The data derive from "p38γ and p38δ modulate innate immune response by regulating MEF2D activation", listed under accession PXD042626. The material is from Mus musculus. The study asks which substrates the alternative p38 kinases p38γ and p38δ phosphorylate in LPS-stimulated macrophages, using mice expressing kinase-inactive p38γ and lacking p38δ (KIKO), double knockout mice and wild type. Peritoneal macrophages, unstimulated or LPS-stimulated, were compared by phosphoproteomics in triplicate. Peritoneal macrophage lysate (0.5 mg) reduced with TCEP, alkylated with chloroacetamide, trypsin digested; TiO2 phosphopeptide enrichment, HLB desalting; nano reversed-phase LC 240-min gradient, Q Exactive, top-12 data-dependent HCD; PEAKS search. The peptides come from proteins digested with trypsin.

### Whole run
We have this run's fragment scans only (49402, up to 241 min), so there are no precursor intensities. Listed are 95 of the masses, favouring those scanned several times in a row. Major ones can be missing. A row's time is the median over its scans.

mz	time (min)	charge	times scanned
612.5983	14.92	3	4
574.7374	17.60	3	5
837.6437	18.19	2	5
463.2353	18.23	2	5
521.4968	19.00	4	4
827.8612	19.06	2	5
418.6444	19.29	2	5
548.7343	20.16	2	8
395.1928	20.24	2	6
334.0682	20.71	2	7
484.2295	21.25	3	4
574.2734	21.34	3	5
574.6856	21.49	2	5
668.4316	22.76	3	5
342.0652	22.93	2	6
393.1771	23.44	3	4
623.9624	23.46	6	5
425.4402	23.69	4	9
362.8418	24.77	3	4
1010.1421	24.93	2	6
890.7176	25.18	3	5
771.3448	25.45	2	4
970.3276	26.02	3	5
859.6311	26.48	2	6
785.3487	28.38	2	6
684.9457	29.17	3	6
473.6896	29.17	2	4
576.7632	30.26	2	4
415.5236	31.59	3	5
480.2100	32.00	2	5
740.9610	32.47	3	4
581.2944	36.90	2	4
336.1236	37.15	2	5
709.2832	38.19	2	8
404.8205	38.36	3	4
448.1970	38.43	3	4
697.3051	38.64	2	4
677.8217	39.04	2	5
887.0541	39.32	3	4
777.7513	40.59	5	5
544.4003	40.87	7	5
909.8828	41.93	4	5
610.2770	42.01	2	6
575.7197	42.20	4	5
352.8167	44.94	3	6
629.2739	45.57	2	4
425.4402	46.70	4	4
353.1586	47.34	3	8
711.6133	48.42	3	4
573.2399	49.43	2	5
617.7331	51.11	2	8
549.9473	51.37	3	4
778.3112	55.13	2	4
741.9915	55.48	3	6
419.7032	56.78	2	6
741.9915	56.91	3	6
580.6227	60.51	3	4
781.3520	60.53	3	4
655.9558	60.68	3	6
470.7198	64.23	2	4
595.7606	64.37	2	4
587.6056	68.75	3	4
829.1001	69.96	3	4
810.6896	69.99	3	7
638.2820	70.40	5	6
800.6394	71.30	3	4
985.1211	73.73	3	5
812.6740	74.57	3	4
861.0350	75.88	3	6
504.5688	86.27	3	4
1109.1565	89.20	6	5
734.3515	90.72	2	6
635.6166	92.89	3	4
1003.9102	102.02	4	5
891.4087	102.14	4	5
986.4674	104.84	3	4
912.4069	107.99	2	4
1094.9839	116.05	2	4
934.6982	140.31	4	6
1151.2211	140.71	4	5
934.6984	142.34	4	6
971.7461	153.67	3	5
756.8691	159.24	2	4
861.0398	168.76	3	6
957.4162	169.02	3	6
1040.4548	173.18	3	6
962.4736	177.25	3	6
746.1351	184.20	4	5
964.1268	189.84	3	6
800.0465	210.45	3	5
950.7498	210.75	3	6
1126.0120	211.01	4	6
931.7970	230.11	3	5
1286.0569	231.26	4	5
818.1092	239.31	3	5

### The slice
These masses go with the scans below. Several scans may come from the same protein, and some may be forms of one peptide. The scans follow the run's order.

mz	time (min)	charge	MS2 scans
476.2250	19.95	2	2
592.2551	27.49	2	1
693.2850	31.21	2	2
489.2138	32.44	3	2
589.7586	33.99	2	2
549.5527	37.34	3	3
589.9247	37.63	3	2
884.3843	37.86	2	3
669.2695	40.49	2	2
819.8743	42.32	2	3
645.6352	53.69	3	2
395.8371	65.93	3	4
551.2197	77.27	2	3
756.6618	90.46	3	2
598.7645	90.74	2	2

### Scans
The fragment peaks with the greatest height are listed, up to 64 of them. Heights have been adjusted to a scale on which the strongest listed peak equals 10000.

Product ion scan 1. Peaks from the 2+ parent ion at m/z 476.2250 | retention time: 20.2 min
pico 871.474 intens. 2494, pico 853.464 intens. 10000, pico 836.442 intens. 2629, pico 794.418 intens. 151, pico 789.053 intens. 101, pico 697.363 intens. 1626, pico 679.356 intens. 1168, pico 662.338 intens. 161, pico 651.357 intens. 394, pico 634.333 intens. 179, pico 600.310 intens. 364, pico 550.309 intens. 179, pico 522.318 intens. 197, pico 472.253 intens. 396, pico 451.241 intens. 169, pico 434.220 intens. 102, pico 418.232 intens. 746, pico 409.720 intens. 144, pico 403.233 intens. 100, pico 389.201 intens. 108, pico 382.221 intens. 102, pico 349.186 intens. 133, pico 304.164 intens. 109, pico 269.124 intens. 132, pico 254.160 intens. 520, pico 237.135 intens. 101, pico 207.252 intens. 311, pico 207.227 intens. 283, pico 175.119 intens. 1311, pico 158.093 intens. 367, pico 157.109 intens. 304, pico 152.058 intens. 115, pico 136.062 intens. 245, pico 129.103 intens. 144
Match: RPQS(+79.97)VER
Confidence: 99%
Other candidates: none
Protein: Etoposide-induced protein 2.4 (Ei24, Q61070)
Interpreted peaks:
* 175.119 = y1
* 304.164 = y2
* 403.233 = y3
* 254.160 = b2
* 382.221 = b3
* 157.109 = y1-H2O
* 158.093 = y1-NH3
* 472.253 = y4-H3PO4
* 600.310 = y5-H3PO4
* 697.363 = y6-H3PO4
* 349.186 = y6-H3PO4++
* 237.135 = b2-NH3
* 451.241 = b4-H3PO4
* 550.309 = b5-H3PO4
* 679.356 = b6-H3PO4

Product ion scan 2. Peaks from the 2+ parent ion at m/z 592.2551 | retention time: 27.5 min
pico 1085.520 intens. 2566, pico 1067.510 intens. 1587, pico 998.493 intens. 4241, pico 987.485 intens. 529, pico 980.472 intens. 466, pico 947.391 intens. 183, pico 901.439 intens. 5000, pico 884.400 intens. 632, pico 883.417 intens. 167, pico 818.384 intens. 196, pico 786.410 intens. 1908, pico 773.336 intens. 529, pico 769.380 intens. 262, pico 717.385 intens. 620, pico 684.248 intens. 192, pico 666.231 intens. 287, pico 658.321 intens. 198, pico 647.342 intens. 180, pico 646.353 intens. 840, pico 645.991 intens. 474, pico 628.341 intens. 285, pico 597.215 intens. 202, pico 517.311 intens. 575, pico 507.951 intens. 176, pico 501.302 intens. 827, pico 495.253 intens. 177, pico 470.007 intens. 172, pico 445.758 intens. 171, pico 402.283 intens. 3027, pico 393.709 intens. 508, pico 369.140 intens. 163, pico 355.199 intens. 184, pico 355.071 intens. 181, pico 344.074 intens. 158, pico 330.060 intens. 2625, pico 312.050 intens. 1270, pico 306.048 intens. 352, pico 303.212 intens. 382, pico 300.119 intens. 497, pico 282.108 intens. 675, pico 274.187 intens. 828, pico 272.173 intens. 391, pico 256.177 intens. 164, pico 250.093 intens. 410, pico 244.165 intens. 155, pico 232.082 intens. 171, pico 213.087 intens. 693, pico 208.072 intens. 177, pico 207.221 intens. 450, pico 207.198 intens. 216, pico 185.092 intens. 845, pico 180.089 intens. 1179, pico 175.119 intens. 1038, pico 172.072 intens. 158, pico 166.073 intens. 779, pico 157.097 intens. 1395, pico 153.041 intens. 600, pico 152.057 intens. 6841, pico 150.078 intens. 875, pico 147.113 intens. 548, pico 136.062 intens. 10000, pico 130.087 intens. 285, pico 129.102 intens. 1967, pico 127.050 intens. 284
Match: SPDS(+79.97)AEDVRK
Confidence: 99%
Other candidates: none
Protein: Alpha-2-HS-glycoprotein (AHSG, P12763, Bos taurus), a common contaminant
Interpreted peaks:
* 147.113 = y1
* 303.212 = y2
* 402.283 = y3
* 517.311 = y4
* 646.353 = y5
* 717.385 = y6
* 185.092 = b2
* 300.119 = b3
* 129.102 = y1-H2O
* 130.087 = y1-NH3
* 628.341 = y5-H2O
* 786.410 = y7-H3PO4
* 393.709 = y7-H3PO4++
* 901.439 = y8-H3PO4
* 998.493 = y9-H3PO4
* 282.108 = b3-H2O
* 369.140 = b4-H3PO4
* 684.248 = b7-H3PO4
* 157.097 = a2

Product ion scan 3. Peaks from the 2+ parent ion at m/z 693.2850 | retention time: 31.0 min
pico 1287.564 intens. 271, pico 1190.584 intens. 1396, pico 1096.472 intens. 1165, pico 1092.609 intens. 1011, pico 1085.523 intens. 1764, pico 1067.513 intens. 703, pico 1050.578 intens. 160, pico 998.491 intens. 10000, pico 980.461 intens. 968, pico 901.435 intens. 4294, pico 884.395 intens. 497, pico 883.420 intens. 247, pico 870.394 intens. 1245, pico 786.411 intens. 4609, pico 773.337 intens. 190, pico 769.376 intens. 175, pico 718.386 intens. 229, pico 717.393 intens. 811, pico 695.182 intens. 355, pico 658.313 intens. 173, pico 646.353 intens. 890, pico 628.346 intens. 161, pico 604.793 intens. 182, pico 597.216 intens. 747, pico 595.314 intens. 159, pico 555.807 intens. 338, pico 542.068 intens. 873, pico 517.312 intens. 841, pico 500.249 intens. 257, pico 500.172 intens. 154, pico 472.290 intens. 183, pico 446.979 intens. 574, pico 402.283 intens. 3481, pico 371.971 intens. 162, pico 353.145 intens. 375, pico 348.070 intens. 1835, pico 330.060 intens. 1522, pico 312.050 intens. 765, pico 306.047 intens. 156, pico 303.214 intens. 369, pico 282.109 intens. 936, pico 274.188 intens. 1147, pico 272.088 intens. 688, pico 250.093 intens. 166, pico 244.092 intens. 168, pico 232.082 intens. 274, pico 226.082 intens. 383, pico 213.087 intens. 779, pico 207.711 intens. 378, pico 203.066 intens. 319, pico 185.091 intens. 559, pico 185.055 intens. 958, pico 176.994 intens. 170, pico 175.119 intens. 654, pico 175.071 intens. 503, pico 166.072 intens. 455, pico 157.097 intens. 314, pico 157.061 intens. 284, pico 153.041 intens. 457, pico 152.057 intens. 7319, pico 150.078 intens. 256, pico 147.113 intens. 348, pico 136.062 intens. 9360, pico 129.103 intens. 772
Against scan 2, the neutral mass is about 202.06 Da heavier. The peaks in common include scan 2's y1, y2, y3, y4, y5 and y6.
Match: DSSPDS(+79.97)AEDVRK
Confidence: 99%
Other candidates: none
Protein: Alpha-2-HS-glycoprotein (AHSG, P12763, Bos taurus), a common contaminant
Interpreted peaks:
* 147.113 = y1
* 303.214 = y2
* 402.283 = y3
* 517.312 = y4
* 646.353 = y5
* 717.393 = y6
* 884.395 = y7
* 1096.472 = y9
* 203.066 = b2
* 129.103 = y1-H2O
* 628.346 = y5-H2O
* 786.411 = y7-H3PO4
* 901.435 = y8-H3PO4
* 998.491 = y9-H3PO4
* 1085.523 = y10-H3PO4
* 185.055 = b2-H2O
* 272.088 = b3-H2O
* 175.071 = a2
* 157.097 = internal SP-CO
* 185.091 = internal SP
* 213.087 = internal PD
* 500.249 = internal EDVR

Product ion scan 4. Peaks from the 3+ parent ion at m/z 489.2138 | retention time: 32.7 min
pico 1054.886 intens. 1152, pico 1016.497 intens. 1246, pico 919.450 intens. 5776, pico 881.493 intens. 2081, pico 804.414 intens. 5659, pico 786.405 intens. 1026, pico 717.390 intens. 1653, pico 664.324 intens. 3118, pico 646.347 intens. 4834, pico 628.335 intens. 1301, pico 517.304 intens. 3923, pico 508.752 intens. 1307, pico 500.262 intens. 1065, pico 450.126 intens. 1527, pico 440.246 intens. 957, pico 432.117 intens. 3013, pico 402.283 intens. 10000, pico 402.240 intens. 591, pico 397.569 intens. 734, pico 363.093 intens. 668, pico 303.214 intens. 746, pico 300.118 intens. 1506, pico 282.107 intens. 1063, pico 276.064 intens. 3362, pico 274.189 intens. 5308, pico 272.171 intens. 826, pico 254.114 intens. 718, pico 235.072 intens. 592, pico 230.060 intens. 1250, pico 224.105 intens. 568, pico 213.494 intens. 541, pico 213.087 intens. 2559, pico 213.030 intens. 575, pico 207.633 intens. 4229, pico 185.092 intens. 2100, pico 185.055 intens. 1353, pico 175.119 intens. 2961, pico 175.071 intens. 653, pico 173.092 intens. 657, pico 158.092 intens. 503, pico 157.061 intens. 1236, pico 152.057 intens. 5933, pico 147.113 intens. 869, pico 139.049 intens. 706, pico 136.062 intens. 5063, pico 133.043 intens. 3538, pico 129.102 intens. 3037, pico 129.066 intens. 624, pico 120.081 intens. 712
Compared with scan 3, the neutral mass is about 80.06 Da heavier. The peaks in common include scan 3's y1, y2, y3, y4, y5 and y6.
Match: C(+57.02)DSSPDSAEDVRK
Confidence: 99%
Other candidates: none
Protein: Alpha-2-HS-glycoprotein (AHSG, P12763, Bos taurus), a common contaminant
Interpreted peaks:
* 147.113 = y1
* 303.214 = y2
* 402.283 = y3
* 517.304 = y4
* 646.347 = y5
* 717.390 = y6
* 804.414 = y7
* 919.450 = y8
* 1016.497 = y9
* 508.752 = y9++
* 276.064 = b2
* 363.093 = b3
* 450.126 = b4
* 129.102 = y1-H2O
* 628.335 = y5-H2O
* 786.405 = y7-H2O
* 432.117 = b4-H2O
* 133.043 = a1
* 157.061 = internal SS-H2O
* 175.071 = internal SS
* 185.092 = internal SP
* 213.087 = internal PD
* 282.107 = internal SPD-H2O
* 300.118 = internal SPD

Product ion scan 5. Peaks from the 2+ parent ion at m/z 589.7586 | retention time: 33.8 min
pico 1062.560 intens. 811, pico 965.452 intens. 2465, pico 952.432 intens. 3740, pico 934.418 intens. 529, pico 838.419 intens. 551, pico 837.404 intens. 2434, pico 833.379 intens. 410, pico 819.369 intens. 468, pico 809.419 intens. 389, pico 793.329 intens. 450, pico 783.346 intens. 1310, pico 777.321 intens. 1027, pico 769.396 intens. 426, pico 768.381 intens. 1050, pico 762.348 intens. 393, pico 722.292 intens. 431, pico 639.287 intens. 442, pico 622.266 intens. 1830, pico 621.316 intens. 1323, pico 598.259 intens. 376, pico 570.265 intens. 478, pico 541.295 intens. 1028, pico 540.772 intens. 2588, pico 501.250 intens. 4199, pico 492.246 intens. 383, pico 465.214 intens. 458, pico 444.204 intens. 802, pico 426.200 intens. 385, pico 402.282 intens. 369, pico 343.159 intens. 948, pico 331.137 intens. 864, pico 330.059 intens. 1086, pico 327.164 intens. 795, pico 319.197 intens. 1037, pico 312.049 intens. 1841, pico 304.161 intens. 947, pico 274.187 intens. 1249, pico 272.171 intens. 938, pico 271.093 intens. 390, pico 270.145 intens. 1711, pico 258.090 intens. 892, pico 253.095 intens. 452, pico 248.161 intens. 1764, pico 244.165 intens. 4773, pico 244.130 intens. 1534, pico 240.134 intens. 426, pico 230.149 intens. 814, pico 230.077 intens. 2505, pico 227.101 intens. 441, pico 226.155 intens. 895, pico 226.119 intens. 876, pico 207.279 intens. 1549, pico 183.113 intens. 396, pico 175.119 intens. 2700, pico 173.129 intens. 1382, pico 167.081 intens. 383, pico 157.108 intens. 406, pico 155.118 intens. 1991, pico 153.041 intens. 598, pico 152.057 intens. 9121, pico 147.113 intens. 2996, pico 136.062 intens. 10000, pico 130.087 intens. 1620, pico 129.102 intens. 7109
Match: KDS(+79.97)FSSQATK
Confidence: 98%
Other candidates: none
Protein: WD repeat-containing protein 91 (Wdr91, Q7TMQ7)
Interpreted peaks:
* 147.113 = y1
* 248.161 = y2
* 319.197 = y3
* 621.316 = y6
* 768.381 = y7
* 244.130 = b2
* 129.102 = y1-H2O
* 130.087 = y1-NH3
* 230.149 = y2-H2O
* 837.404 = y8-H3PO4
* 952.432 = y9-H3PO4
* 226.119 = b2-H2O
* 227.101 = b2-NH3
* 762.348 = b7-H3PO4
* 833.379 = b8-H3PO4
* 934.418 = b9-H3PO4
* 540.772 = parent-H3PO4++

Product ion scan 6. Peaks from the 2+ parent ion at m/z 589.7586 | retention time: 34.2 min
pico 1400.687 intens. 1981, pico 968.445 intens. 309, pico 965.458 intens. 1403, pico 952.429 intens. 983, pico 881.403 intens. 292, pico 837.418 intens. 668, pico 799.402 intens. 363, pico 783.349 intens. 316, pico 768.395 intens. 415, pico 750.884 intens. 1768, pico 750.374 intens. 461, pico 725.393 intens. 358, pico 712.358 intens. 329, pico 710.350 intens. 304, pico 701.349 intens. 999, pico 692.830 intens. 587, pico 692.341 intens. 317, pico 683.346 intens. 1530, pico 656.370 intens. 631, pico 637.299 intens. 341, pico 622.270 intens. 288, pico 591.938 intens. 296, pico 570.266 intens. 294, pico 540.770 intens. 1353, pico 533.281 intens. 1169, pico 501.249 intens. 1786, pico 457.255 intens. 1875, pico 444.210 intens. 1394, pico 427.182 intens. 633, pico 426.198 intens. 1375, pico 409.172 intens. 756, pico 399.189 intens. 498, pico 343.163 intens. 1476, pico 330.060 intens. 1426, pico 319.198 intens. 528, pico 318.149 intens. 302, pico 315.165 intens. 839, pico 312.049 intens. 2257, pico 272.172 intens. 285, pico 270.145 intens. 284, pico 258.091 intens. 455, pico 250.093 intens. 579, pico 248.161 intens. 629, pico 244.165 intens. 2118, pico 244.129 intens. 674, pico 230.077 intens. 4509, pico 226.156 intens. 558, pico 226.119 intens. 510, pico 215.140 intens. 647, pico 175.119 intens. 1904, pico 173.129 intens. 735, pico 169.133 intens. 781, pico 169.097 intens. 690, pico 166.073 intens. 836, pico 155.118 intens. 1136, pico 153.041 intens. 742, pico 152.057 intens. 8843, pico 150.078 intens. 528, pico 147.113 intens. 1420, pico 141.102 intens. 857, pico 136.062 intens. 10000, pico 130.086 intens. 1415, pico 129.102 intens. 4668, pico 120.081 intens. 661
Match: KDS(+79.97)FSSQATK
Confidence: 50%
Other candidates: KDSFS(+79.97)SQATK, probability 25%; KDSFSS(+79.97)QATK, probability 15%
These differ only in where the modification sits.
Protein: WD repeat-containing protein 91 (Wdr91, Q7TMQ7)
Interpreted peaks under the best match:
* 147.113 = y1
* 248.161 = y2
* 319.198 = y3
* 768.395 = y7
* 244.129 = b2
* 129.102 = y1-H2O
* 130.086 = y1-NH3
* 750.374 = y7-H2O
* 837.418 = y8-H3PO4
* 952.429 = y9-H3PO4
* 226.119 = b2-H2O
* 540.770 = parent-H3PO4++
* 120.081 = imm. F

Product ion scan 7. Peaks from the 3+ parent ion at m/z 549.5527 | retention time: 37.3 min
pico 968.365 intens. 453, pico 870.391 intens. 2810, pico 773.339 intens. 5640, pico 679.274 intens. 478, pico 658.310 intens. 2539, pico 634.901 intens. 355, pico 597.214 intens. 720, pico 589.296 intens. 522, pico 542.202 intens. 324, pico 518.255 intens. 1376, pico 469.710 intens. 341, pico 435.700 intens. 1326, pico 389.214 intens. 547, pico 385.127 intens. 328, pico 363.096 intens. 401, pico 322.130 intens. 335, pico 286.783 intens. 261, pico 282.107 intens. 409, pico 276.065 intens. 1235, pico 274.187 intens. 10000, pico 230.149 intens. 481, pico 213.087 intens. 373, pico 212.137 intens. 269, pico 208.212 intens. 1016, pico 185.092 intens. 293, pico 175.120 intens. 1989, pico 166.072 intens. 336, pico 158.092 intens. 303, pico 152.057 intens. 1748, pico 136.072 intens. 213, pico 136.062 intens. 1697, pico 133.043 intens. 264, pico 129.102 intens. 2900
Match: TKC(+57.02)DSSPDS(+79.97)AEDVR
Confidence: 98%
Other candidates: none
Protein: Alpha-2-HS-glycoprotein (AHSG, P12763, Bos taurus), a common contaminant
Interpreted peaks:
* 175.120 = y1
* 274.187 = y2
* 389.214 = y3
* 518.255 = y4
* 589.296 = y5
* 968.365 = y8
* 230.149 = b2
* 679.274 = b6
* 158.092 = y1-NH3
* 658.310 = y6-H3PO4
* 773.339 = y7-H3PO4
* 870.391 = y8-H3PO4
* 435.700 = y8-H3PO4++
* 212.137 = b2-H2O
* 185.092 = internal SP
* 213.087 = internal PD
* 276.065 = internal C(+57.02)D
* 363.096 = internal C(+57.02)DS
* 133.043 = imm. C(cam)

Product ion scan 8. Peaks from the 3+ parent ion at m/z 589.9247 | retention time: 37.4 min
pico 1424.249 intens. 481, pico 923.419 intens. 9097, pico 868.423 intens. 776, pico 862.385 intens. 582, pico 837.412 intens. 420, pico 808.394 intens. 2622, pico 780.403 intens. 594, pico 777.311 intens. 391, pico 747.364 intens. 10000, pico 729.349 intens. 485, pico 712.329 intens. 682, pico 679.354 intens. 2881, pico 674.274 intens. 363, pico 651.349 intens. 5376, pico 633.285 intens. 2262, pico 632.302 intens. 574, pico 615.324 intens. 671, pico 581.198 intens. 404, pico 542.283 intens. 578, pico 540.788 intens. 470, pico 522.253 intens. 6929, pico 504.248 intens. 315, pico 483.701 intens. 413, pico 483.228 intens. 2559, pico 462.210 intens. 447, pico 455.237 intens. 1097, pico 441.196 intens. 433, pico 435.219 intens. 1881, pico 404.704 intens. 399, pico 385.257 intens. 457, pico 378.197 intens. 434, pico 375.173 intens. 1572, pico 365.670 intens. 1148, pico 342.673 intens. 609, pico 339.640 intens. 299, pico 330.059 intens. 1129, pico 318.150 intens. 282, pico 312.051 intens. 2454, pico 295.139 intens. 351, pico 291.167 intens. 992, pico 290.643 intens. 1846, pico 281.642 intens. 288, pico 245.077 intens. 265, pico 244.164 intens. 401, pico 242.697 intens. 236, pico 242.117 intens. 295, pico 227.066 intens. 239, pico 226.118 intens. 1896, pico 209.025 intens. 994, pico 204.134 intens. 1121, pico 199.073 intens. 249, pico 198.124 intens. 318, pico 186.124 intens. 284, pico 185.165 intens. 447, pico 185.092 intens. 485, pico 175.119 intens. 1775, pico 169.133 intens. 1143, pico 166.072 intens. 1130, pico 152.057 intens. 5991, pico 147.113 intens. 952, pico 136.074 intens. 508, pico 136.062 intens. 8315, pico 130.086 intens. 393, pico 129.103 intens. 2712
Match: AGS(+79.97)REPVEDPQSGSSGK
Confidence: 99%
Other candidates: none
Protein: Leucine-rich repeat flightless-interacting protein 1 (Lrrfip1, Q3UZ39)
Interpreted peaks:
* 147.113 = y1
* 204.134 = y2
* 291.167 = y3
* 378.197 = y4
* 435.219 = y5
* 522.253 = y6
* 747.364 = y8
* 862.385 = y9
* 129.103 = y1-H2O
* 130.086 = y1-NH3
* 186.124 = y2-H2O
* 504.248 = y6-H2O
* 632.302 = y7-H2O
* 633.285 = y7-NH3
* 729.349 = y8-H2O
* 365.670 = y8-NH3++
* 483.228 = b5-H3PO4
* 242.117 = b5-H3PO4++
* 290.643 = b6-H3PO4++
* 679.354 = b7-H3PO4
* 808.394 = b8-H3PO4
* 404.704 = b8-H3PO4++
* 923.419 = b9-H3PO4
* 462.210 = b9-H3PO4++
* 198.124 = internal PQ-CO
* 226.118 = internal PQ
* 227.066 = internal ED-H2O
* 245.077 = internal ED
* 441.196 = internal PVED

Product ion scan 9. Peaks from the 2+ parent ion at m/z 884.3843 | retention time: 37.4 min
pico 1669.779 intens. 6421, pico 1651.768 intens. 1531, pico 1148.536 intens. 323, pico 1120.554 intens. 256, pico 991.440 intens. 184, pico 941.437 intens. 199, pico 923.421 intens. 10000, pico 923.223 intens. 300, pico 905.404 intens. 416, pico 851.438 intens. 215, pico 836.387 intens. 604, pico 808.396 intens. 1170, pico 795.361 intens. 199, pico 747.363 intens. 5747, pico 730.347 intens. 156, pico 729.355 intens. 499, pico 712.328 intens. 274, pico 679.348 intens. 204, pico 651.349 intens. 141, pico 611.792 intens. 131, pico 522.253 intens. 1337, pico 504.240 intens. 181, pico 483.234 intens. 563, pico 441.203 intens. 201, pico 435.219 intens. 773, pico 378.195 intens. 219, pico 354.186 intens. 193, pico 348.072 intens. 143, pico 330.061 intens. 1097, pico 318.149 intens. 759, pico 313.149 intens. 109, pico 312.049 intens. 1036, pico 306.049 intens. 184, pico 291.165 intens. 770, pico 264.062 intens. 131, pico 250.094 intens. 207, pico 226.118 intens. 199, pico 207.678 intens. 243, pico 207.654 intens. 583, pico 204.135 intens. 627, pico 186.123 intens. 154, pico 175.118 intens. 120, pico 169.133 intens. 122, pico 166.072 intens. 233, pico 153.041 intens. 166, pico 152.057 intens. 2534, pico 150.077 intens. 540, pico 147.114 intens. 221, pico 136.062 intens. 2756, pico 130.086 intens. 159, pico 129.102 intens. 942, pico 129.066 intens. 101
The same neutral mass as scan 8, in a different charge state and at about the same time. Recurring here: scan 8's y1, y2, y3, y4, y5, y6 and y8.
Match: AGS(+79.97)REPVEDPQSGSSGK
Confidence: 99%
Other candidates: none
Protein: Leucine-rich repeat flightless-interacting protein 1 (Lrrfip1, Q3UZ39)
Interpreted peaks:
* 147.114 = y1
* 204.135 = y2
* 291.165 = y3
* 378.195 = y4
* 435.219 = y5
* 522.253 = y6
* 747.363 = y8
* 991.440 = y10
* 129.066 = b2
* 129.102 = y1-H2O
* 130.086 = y1-NH3
* 186.123 = y2-H2O
* 504.240 = y6-H2O
* 729.355 = y8-H2O
* 730.347 = y8-NH3
* 354.186 = b4-H3PO4
* 483.234 = b5-H3PO4
* 679.348 = b7-H3PO4
* 808.396 = b8-H3PO4
* 923.421 = b9-H3PO4
* 1148.536 = b11-H3PO4
* 226.118 = internal PQ
* 313.149 = internal PQS

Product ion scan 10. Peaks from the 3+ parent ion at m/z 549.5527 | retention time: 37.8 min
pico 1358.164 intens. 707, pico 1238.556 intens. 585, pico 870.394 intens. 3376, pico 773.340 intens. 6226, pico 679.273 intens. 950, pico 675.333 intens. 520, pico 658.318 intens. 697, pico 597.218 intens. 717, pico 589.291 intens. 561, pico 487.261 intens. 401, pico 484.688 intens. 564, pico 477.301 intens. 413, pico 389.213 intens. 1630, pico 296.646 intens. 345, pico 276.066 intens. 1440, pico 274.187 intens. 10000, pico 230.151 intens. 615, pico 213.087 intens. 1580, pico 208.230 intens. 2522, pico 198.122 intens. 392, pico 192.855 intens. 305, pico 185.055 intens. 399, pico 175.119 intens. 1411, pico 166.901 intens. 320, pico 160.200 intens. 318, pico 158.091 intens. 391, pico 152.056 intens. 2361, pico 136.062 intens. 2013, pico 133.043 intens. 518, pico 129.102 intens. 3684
The same precursor as scan 7 and at about the same time. Recurring here: scan 7's b2, b6, y1, y2, y3 and y5.
Match: TKC(+57.02)DSSPDS(+79.97)AEDVR
Confidence: 98%
Other candidates: none
Protein: Alpha-2-HS-glycoprotein (AHSG, P12763, Bos taurus), a common contaminant
Interpreted peaks:
* 175.119 = y1
* 274.187 = y2
* 389.213 = y3
* 589.291 = y5
* 484.688 = y8++
* 230.151 = b2
* 679.273 = b6
* 158.091 = y1-NH3
* 658.318 = y6-H3PO4
* 773.340 = y7-H3PO4
* 870.394 = y8-H3PO4
* 213.087 = internal PD
* 276.066 = internal C(+57.02)D
* 133.043 = imm. C(cam)

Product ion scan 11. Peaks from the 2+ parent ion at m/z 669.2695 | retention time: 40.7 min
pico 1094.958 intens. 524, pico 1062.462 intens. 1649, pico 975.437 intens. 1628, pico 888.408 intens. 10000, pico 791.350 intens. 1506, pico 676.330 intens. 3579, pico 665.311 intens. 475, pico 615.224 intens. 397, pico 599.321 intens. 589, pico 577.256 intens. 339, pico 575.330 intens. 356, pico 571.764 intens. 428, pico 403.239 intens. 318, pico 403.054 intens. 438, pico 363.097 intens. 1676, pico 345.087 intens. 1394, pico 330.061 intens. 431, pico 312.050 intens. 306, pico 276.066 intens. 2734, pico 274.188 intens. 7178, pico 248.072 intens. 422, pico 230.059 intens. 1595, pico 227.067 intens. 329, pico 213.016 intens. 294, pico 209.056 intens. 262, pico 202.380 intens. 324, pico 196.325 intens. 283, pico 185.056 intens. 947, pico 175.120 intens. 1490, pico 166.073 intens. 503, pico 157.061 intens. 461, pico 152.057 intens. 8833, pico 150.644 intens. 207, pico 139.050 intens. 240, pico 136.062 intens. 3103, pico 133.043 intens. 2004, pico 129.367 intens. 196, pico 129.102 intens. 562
Against scan 4, the neutral mass is about 128.10 Da lighter. The peaks in common include scan 4's b2 and b3. Moved by the same mass: scan 4's y2 to 175.120 (y1 here), y3 to 274.188 (y2 here), y7 to 676.330 (y6 here), y8 to 791.350 (y7 here), y9 to 888.408 (y8 here).
Match: C(+57.02)DSSPDSAEDVR
Confidence: 99%
Other candidates: none
Protein: Alpha-2-HS-glycoprotein (AHSG, P12763, Bos taurus), a common contaminant
Interpreted peaks:
* 175.120 = y1
* 274.188 = y2
* 676.330 = y6
* 791.350 = y7
* 888.408 = y8
* 975.437 = y9
* 1062.462 = y10
* 276.066 = b2
* 363.097 = b3
* 345.087 = b3-H2O
* 133.043 = a1
* 248.072 = a2
* 615.224 = internal PDSAED

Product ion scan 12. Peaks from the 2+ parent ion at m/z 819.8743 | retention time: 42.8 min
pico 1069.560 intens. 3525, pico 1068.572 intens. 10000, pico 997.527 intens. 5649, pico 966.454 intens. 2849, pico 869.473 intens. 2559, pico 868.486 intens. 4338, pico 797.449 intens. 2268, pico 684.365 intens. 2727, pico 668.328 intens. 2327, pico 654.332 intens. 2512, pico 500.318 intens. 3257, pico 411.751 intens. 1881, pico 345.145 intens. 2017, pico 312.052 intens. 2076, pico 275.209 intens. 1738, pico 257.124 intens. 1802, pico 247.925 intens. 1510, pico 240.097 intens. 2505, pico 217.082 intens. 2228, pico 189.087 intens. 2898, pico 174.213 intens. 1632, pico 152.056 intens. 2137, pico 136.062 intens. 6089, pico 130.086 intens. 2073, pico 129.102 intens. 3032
Match: SEQQAEALDS(+79.97)PQKK
Confidence: 99%
Other candidates: none
Protein: Leucine-rich repeat flightless-interacting protein 1 (Lrrfip1, Q3UZ39)
Interpreted peaks:
* 275.209 = y2
* 500.318 = y4
* 966.454 = y8
* 217.082 = b2
* 345.145 = b3
* 129.102 = y1-H2O
* 130.086 = y1-NH3
* 684.365 = y6-H3PO4
* 797.449 = y7-H3PO4
* 868.486 = y8-H3PO4
* 997.527 = y9-H3PO4
* 1068.572 = y10-H3PO4
* 189.087 = a2
* 257.124 = internal QQ

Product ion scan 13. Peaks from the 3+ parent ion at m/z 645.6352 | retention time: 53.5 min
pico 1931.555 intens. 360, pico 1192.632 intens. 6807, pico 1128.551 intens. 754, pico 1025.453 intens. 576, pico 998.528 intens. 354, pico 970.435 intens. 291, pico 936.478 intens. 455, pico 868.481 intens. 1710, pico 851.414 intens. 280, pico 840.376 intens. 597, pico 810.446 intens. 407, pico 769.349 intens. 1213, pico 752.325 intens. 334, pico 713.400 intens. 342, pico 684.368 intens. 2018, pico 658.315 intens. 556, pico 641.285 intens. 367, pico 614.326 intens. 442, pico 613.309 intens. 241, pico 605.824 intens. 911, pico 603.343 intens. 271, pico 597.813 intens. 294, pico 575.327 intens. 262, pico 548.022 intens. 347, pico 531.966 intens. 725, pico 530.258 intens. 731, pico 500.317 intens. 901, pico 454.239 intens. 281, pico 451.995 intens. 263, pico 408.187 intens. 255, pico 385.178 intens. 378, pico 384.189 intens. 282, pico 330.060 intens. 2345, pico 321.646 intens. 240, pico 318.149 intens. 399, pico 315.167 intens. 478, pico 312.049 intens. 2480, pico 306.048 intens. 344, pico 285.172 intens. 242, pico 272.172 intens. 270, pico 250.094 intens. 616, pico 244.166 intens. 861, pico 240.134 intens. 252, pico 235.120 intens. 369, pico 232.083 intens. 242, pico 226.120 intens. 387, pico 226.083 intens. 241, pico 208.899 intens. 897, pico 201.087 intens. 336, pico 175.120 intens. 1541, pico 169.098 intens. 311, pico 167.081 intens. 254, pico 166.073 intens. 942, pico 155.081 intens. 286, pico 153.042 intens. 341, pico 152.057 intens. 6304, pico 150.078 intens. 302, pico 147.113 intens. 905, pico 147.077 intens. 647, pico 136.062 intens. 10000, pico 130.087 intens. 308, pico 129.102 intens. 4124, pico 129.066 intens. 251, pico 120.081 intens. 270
Match: (-17.03)-QGKSEQQAEALDS(+79.97)PQKK
Confidence: 90%
Other candidates: none
Protein: Leucine-rich repeat flightless-interacting protein 1 (Lrrfip1, Q3UZ39)
Interpreted peaks:
* 147.113 = y1
* 500.317 = y4
* 384.189 = b4
* 641.285 = b6
* 769.349 = b7
* 385.178 = b7++
* 129.102 = y1-H2O
* 130.087 = y1-NH3
* 285.172 = y5-H3PO4++
* 684.368 = y6-H3PO4
* 752.325 = b7-NH3

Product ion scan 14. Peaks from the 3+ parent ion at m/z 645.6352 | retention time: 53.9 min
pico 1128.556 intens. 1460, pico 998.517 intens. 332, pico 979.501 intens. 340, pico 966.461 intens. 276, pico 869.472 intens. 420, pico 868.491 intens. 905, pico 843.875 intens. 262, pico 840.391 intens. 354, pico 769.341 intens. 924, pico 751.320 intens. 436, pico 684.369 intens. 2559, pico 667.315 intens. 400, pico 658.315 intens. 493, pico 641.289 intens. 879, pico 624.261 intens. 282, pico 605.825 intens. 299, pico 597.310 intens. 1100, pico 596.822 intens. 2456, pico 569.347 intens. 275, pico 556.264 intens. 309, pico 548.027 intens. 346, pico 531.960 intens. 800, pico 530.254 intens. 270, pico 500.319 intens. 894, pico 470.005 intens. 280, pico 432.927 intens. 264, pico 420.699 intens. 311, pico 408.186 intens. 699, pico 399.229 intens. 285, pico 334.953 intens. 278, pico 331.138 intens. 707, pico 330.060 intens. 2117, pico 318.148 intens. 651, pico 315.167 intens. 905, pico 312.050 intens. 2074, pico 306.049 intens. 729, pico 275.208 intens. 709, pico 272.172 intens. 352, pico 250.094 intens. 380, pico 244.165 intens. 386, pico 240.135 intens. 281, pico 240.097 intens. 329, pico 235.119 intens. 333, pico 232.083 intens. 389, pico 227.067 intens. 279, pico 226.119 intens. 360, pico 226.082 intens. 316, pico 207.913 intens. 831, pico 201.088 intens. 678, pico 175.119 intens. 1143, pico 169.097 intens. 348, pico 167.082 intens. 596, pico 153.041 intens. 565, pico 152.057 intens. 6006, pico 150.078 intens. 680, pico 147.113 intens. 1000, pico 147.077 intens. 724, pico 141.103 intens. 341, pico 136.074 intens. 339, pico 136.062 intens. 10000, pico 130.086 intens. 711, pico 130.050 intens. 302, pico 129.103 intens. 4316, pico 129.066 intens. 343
Same precursor as scan 13 and at about the same time. The peaks in common include that scan's b6, b7, y1 and y4.
Match: (-17.03)-QGKSEQQAEALDS(+79.97)PQKK
Confidence: 99%
Other candidates: none
Protein: Leucine-rich repeat flightless-interacting protein 1 (Lrrfip1, Q3UZ39)
Interpreted peaks:
* 147.113 = y1
* 275.208 = y2
* 500.319 = y4
* 667.315 = y5
* 966.461 = y8
* 641.289 = b6
* 769.341 = b7
* 840.391 = b8
* 420.699 = b8++
* 129.103 = y1-H2O
* 130.086 = y1-NH3
* 569.347 = y5-H3PO4
* 684.369 = y6-H3PO4
* 399.229 = y7-H3PO4++
* 868.491 = y8-H3PO4
* 624.261 = b6-NH3

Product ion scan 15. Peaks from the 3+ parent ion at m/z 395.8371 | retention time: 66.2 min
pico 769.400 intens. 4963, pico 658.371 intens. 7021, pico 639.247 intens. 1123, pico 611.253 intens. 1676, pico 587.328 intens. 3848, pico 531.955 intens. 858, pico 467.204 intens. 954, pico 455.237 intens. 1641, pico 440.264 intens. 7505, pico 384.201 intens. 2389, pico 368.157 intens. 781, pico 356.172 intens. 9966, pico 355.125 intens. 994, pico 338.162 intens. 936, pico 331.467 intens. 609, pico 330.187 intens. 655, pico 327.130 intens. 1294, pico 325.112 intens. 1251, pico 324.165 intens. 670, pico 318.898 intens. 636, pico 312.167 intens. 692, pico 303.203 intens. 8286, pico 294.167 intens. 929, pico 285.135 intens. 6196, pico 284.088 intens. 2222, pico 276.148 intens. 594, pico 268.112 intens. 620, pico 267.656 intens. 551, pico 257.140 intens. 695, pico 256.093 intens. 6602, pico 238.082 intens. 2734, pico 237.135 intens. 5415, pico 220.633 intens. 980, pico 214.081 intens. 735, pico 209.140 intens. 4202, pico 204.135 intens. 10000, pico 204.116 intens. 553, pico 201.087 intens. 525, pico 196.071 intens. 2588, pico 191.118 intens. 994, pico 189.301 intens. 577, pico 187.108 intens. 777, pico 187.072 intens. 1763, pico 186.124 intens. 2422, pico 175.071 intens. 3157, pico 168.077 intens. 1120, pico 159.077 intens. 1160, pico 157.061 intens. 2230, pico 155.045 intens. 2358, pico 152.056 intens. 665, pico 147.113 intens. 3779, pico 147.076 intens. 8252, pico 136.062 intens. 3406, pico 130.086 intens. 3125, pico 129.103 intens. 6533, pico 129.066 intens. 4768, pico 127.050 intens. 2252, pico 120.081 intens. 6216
Match: SSS(+79.97)GEAFHVGK
Confidence: 45%
Other candidates: SS(+79.97)SGEAFHVGK, probability 35%; S(+79.97)SSGEAFHVGK, probability 20%
These differ only in where the modification sits.
Protein: Alpha-2-HS-glycoprotein (AHSG, P12763, Bos taurus), a common contaminant
Interpreted peaks under the best match:
* 147.113 = y1
* 204.135 = y2
* 303.203 = y3
* 440.264 = y4
* 220.633 = y4++
* 587.328 = y5
* 294.167 = y5++
* 658.371 = y6
* 175.071 = b2
* 129.103 = y1-H2O
* 130.086 = y1-NH3
* 186.124 = y2-H2O
* 187.108 = y2-NH3
* 769.400 = y7-H2O
* 157.061 = b2-H2O
* 147.076 = a2
* 159.077 = internal GE-CO
* 187.072 = internal GE
* 201.087 = internal EA
* 209.140 = internal HV-CO
* 237.135 = internal HV
* 257.140 = internal FH-CO
* 285.135 = internal FH
* 356.172 = internal AFH
* 384.201 = internal FHV
* 455.237 = internal AFHV
* 120.081 = imm. F

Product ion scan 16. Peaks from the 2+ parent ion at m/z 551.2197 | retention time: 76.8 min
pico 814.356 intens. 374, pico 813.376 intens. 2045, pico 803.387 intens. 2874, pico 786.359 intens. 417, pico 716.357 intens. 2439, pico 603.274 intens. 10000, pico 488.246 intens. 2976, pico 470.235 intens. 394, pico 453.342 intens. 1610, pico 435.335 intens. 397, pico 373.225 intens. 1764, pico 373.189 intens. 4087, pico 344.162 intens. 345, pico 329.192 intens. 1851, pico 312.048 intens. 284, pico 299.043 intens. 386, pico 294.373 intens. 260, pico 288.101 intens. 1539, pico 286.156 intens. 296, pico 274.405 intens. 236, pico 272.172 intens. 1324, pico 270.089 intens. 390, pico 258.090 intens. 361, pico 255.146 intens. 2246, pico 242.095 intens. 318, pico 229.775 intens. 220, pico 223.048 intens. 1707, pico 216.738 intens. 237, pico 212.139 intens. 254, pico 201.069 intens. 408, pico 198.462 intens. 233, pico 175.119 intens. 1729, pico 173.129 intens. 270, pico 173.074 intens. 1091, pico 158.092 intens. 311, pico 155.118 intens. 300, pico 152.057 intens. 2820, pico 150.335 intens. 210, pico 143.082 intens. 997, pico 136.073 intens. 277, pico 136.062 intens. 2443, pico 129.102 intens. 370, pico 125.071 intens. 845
Match: S(+79.97)MSIDDTPR
Confidence: 99%
Other candidates: none
Protein: Dedicator of cytokinesis protein 7 (Dock7, Q8R1A4)
Interpreted peaks:
* 175.119 = y1
* 272.172 = y2
* 488.246 = y4
* 603.274 = y5
* 716.357 = y6
* 803.387 = y7
* 299.043 = b2
* 158.092 = y1-NH3
* 255.146 = y2-NH3
* 470.235 = y4-H2O
* 786.359 = y7-NH3
* 201.069 = b2-H3PO4
* 288.101 = b3-H3PO4

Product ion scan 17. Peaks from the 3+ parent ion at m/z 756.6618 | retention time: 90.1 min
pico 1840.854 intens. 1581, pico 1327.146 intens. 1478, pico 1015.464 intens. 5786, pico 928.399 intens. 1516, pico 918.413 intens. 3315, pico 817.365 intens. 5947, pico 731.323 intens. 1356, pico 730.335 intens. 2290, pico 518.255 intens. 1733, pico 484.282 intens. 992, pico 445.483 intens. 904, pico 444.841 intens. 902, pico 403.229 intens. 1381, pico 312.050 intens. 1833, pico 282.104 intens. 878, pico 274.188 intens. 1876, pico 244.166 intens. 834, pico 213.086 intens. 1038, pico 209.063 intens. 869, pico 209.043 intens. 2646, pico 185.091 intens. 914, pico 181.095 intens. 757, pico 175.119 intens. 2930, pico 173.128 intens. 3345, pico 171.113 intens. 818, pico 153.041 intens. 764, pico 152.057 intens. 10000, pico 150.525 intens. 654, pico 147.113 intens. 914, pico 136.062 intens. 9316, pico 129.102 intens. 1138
Match: SLSNSNPDISGT(+79.97)PTSPDDEVR
Confidence: 30%
Other candidates: S(+79.97)LSNSNPDISGTPTSPDDEVR, probability 15%; SLSNS(+79.97)NPDISGTPTSPDDEVR, probability 15%; SLSNSNPDIS(+79.97)GTPTSPDDEVR, probability 15%
These differ only in where the modification sits.
Protein: Dedicator of cytokinesis protein 7 (Dock7, Q8R1A4), if the peptide is right
Interpreted peaks under the best match:
* 175.119 = y1
* 274.188 = y2
* 403.229 = y3
* 518.255 = y4
* 730.335 = y6
* 817.365 = y7
* 918.413 = y8
* 1015.464 = b10
* 173.128 = a2
* 185.091 = internal SP
* 213.086 = internal PD

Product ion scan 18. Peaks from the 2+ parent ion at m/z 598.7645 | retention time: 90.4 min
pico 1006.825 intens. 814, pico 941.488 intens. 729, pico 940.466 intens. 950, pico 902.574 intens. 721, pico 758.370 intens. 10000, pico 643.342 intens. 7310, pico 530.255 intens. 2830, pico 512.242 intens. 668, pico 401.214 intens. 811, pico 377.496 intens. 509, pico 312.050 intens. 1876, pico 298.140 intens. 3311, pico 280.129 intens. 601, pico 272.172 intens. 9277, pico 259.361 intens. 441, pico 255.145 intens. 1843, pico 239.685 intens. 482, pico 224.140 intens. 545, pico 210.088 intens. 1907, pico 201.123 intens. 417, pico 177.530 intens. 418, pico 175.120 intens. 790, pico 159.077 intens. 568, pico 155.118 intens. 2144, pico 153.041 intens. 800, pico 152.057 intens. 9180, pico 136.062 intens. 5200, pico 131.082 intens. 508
Match: ASS(+79.97)LDLEEPR
Confidence: 95%
Other candidates: AS(+79.97)SLDLEEPR, probability 5%
These differ only in where the modification sits.
Protein: SH3 domain and tetratricopeptide repeats 1 (Sh3tc1, G3X9F6)
Interpreted peaks under the best match:
* 175.120 = y1
* 272.172 = y2
* 401.214 = y3
* 530.255 = y4
* 643.342 = y5
* 758.370 = y6
* 159.077 = b2
* 255.145 = y2-NH3
* 512.242 = y4-H2O
* 940.466 = y8-H3PO4
* 131.082 = a2

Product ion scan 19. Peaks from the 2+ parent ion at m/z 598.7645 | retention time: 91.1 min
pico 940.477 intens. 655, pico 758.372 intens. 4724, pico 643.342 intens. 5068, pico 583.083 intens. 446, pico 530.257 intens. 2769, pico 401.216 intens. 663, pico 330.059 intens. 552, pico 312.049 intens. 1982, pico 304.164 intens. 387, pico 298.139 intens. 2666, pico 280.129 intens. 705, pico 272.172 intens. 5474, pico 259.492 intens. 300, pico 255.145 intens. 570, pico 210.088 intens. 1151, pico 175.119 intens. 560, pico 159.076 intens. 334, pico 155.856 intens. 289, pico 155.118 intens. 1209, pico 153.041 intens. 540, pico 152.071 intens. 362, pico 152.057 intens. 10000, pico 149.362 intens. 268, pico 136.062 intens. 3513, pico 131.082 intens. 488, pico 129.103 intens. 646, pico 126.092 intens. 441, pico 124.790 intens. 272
The same precursor as scan 18. Shared peaks include that scan's b2, y1, y2, y3, y4, y5 and y6.
Match: ASS(+79.97)LDLEEPR
Confidence: 95%
Other candidates: none
Protein: SH3 domain and tetratricopeptide repeats 1 (Sh3tc1, G3X9F6)
Interpreted peaks:
* 175.119 = y1
* 272.172 = y2
* 401.216 = y3
* 530.257 = y4
* 643.342 = y5
* 758.372 = y6
* 159.076 = b2
* 255.145 = y2-NH3
* 940.477 = y8-H3PO4
* 131.082 = a2

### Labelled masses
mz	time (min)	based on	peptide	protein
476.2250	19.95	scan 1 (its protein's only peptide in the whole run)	RPQS(+79.97)VER	Ei24 (rests on one peptide)
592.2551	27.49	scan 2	SPDS(+79.97)AEDVRK	AHSG of Bos taurus, a contaminant
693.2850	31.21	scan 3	DSSPDS(+79.97)AEDVRK	AHSG of Bos taurus, a contaminant
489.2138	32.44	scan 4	C(+57.02)DSSPDSAEDVRK	AHSG of Bos taurus, a contaminant
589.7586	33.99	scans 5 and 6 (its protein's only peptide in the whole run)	KDS(+79.97)FSSQATK	Wdr91 (rests on one peptide)
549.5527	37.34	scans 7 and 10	TKC(+57.02)DSSPDS(+79.97)AEDVR	AHSG of Bos taurus, a contaminant
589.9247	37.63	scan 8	AGS(+79.97)REPVEDPQSGSSGK	Lrrfip1
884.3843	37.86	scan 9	AGS(+79.97)REPVEDPQSGSSGK	Lrrfip1
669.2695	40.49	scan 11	C(+57.02)DSSPDSAEDVR	AHSG of Bos taurus, a contaminant
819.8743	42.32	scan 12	SEQQAEALDS(+79.97)PQKK	Lrrfip1
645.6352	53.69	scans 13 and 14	(-17.03)-QGKSEQQAEALDS(+79.97)PQKK	Lrrfip1
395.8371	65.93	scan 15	SSS(+79.97)GEAFHVGK (site uncertain)	AHSG of Bos taurus, a contaminant
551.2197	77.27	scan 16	S(+79.97)MSIDDTPR	Dock7
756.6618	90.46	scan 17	SLSNSNPDISGT(+79.97)PTSPDDEVR (only a guess)	Dock7, if the peptide is right
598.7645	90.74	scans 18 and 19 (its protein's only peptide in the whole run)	ASS(+79.97)LDLEEPR	Sh3tc1 (rests on one peptide)

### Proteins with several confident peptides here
- Scans 2, 3, 4, 7, 10, 11 and 15: 6 peptides of Alpha-2-HS-glycoprotein (AHSG, P12763, Bos taurus), a common contaminant. These scans cover residues 130-144 and 323-333 of its 359 residues.
- Scans 8, 9, 12, 13 and 14: 3 peptides of Leucine-rich repeat flightless-interacting protein 1 (Lrrfip1, Q3UZ39). These scans cover residues 535-551 and 612-628 of its 729 residues.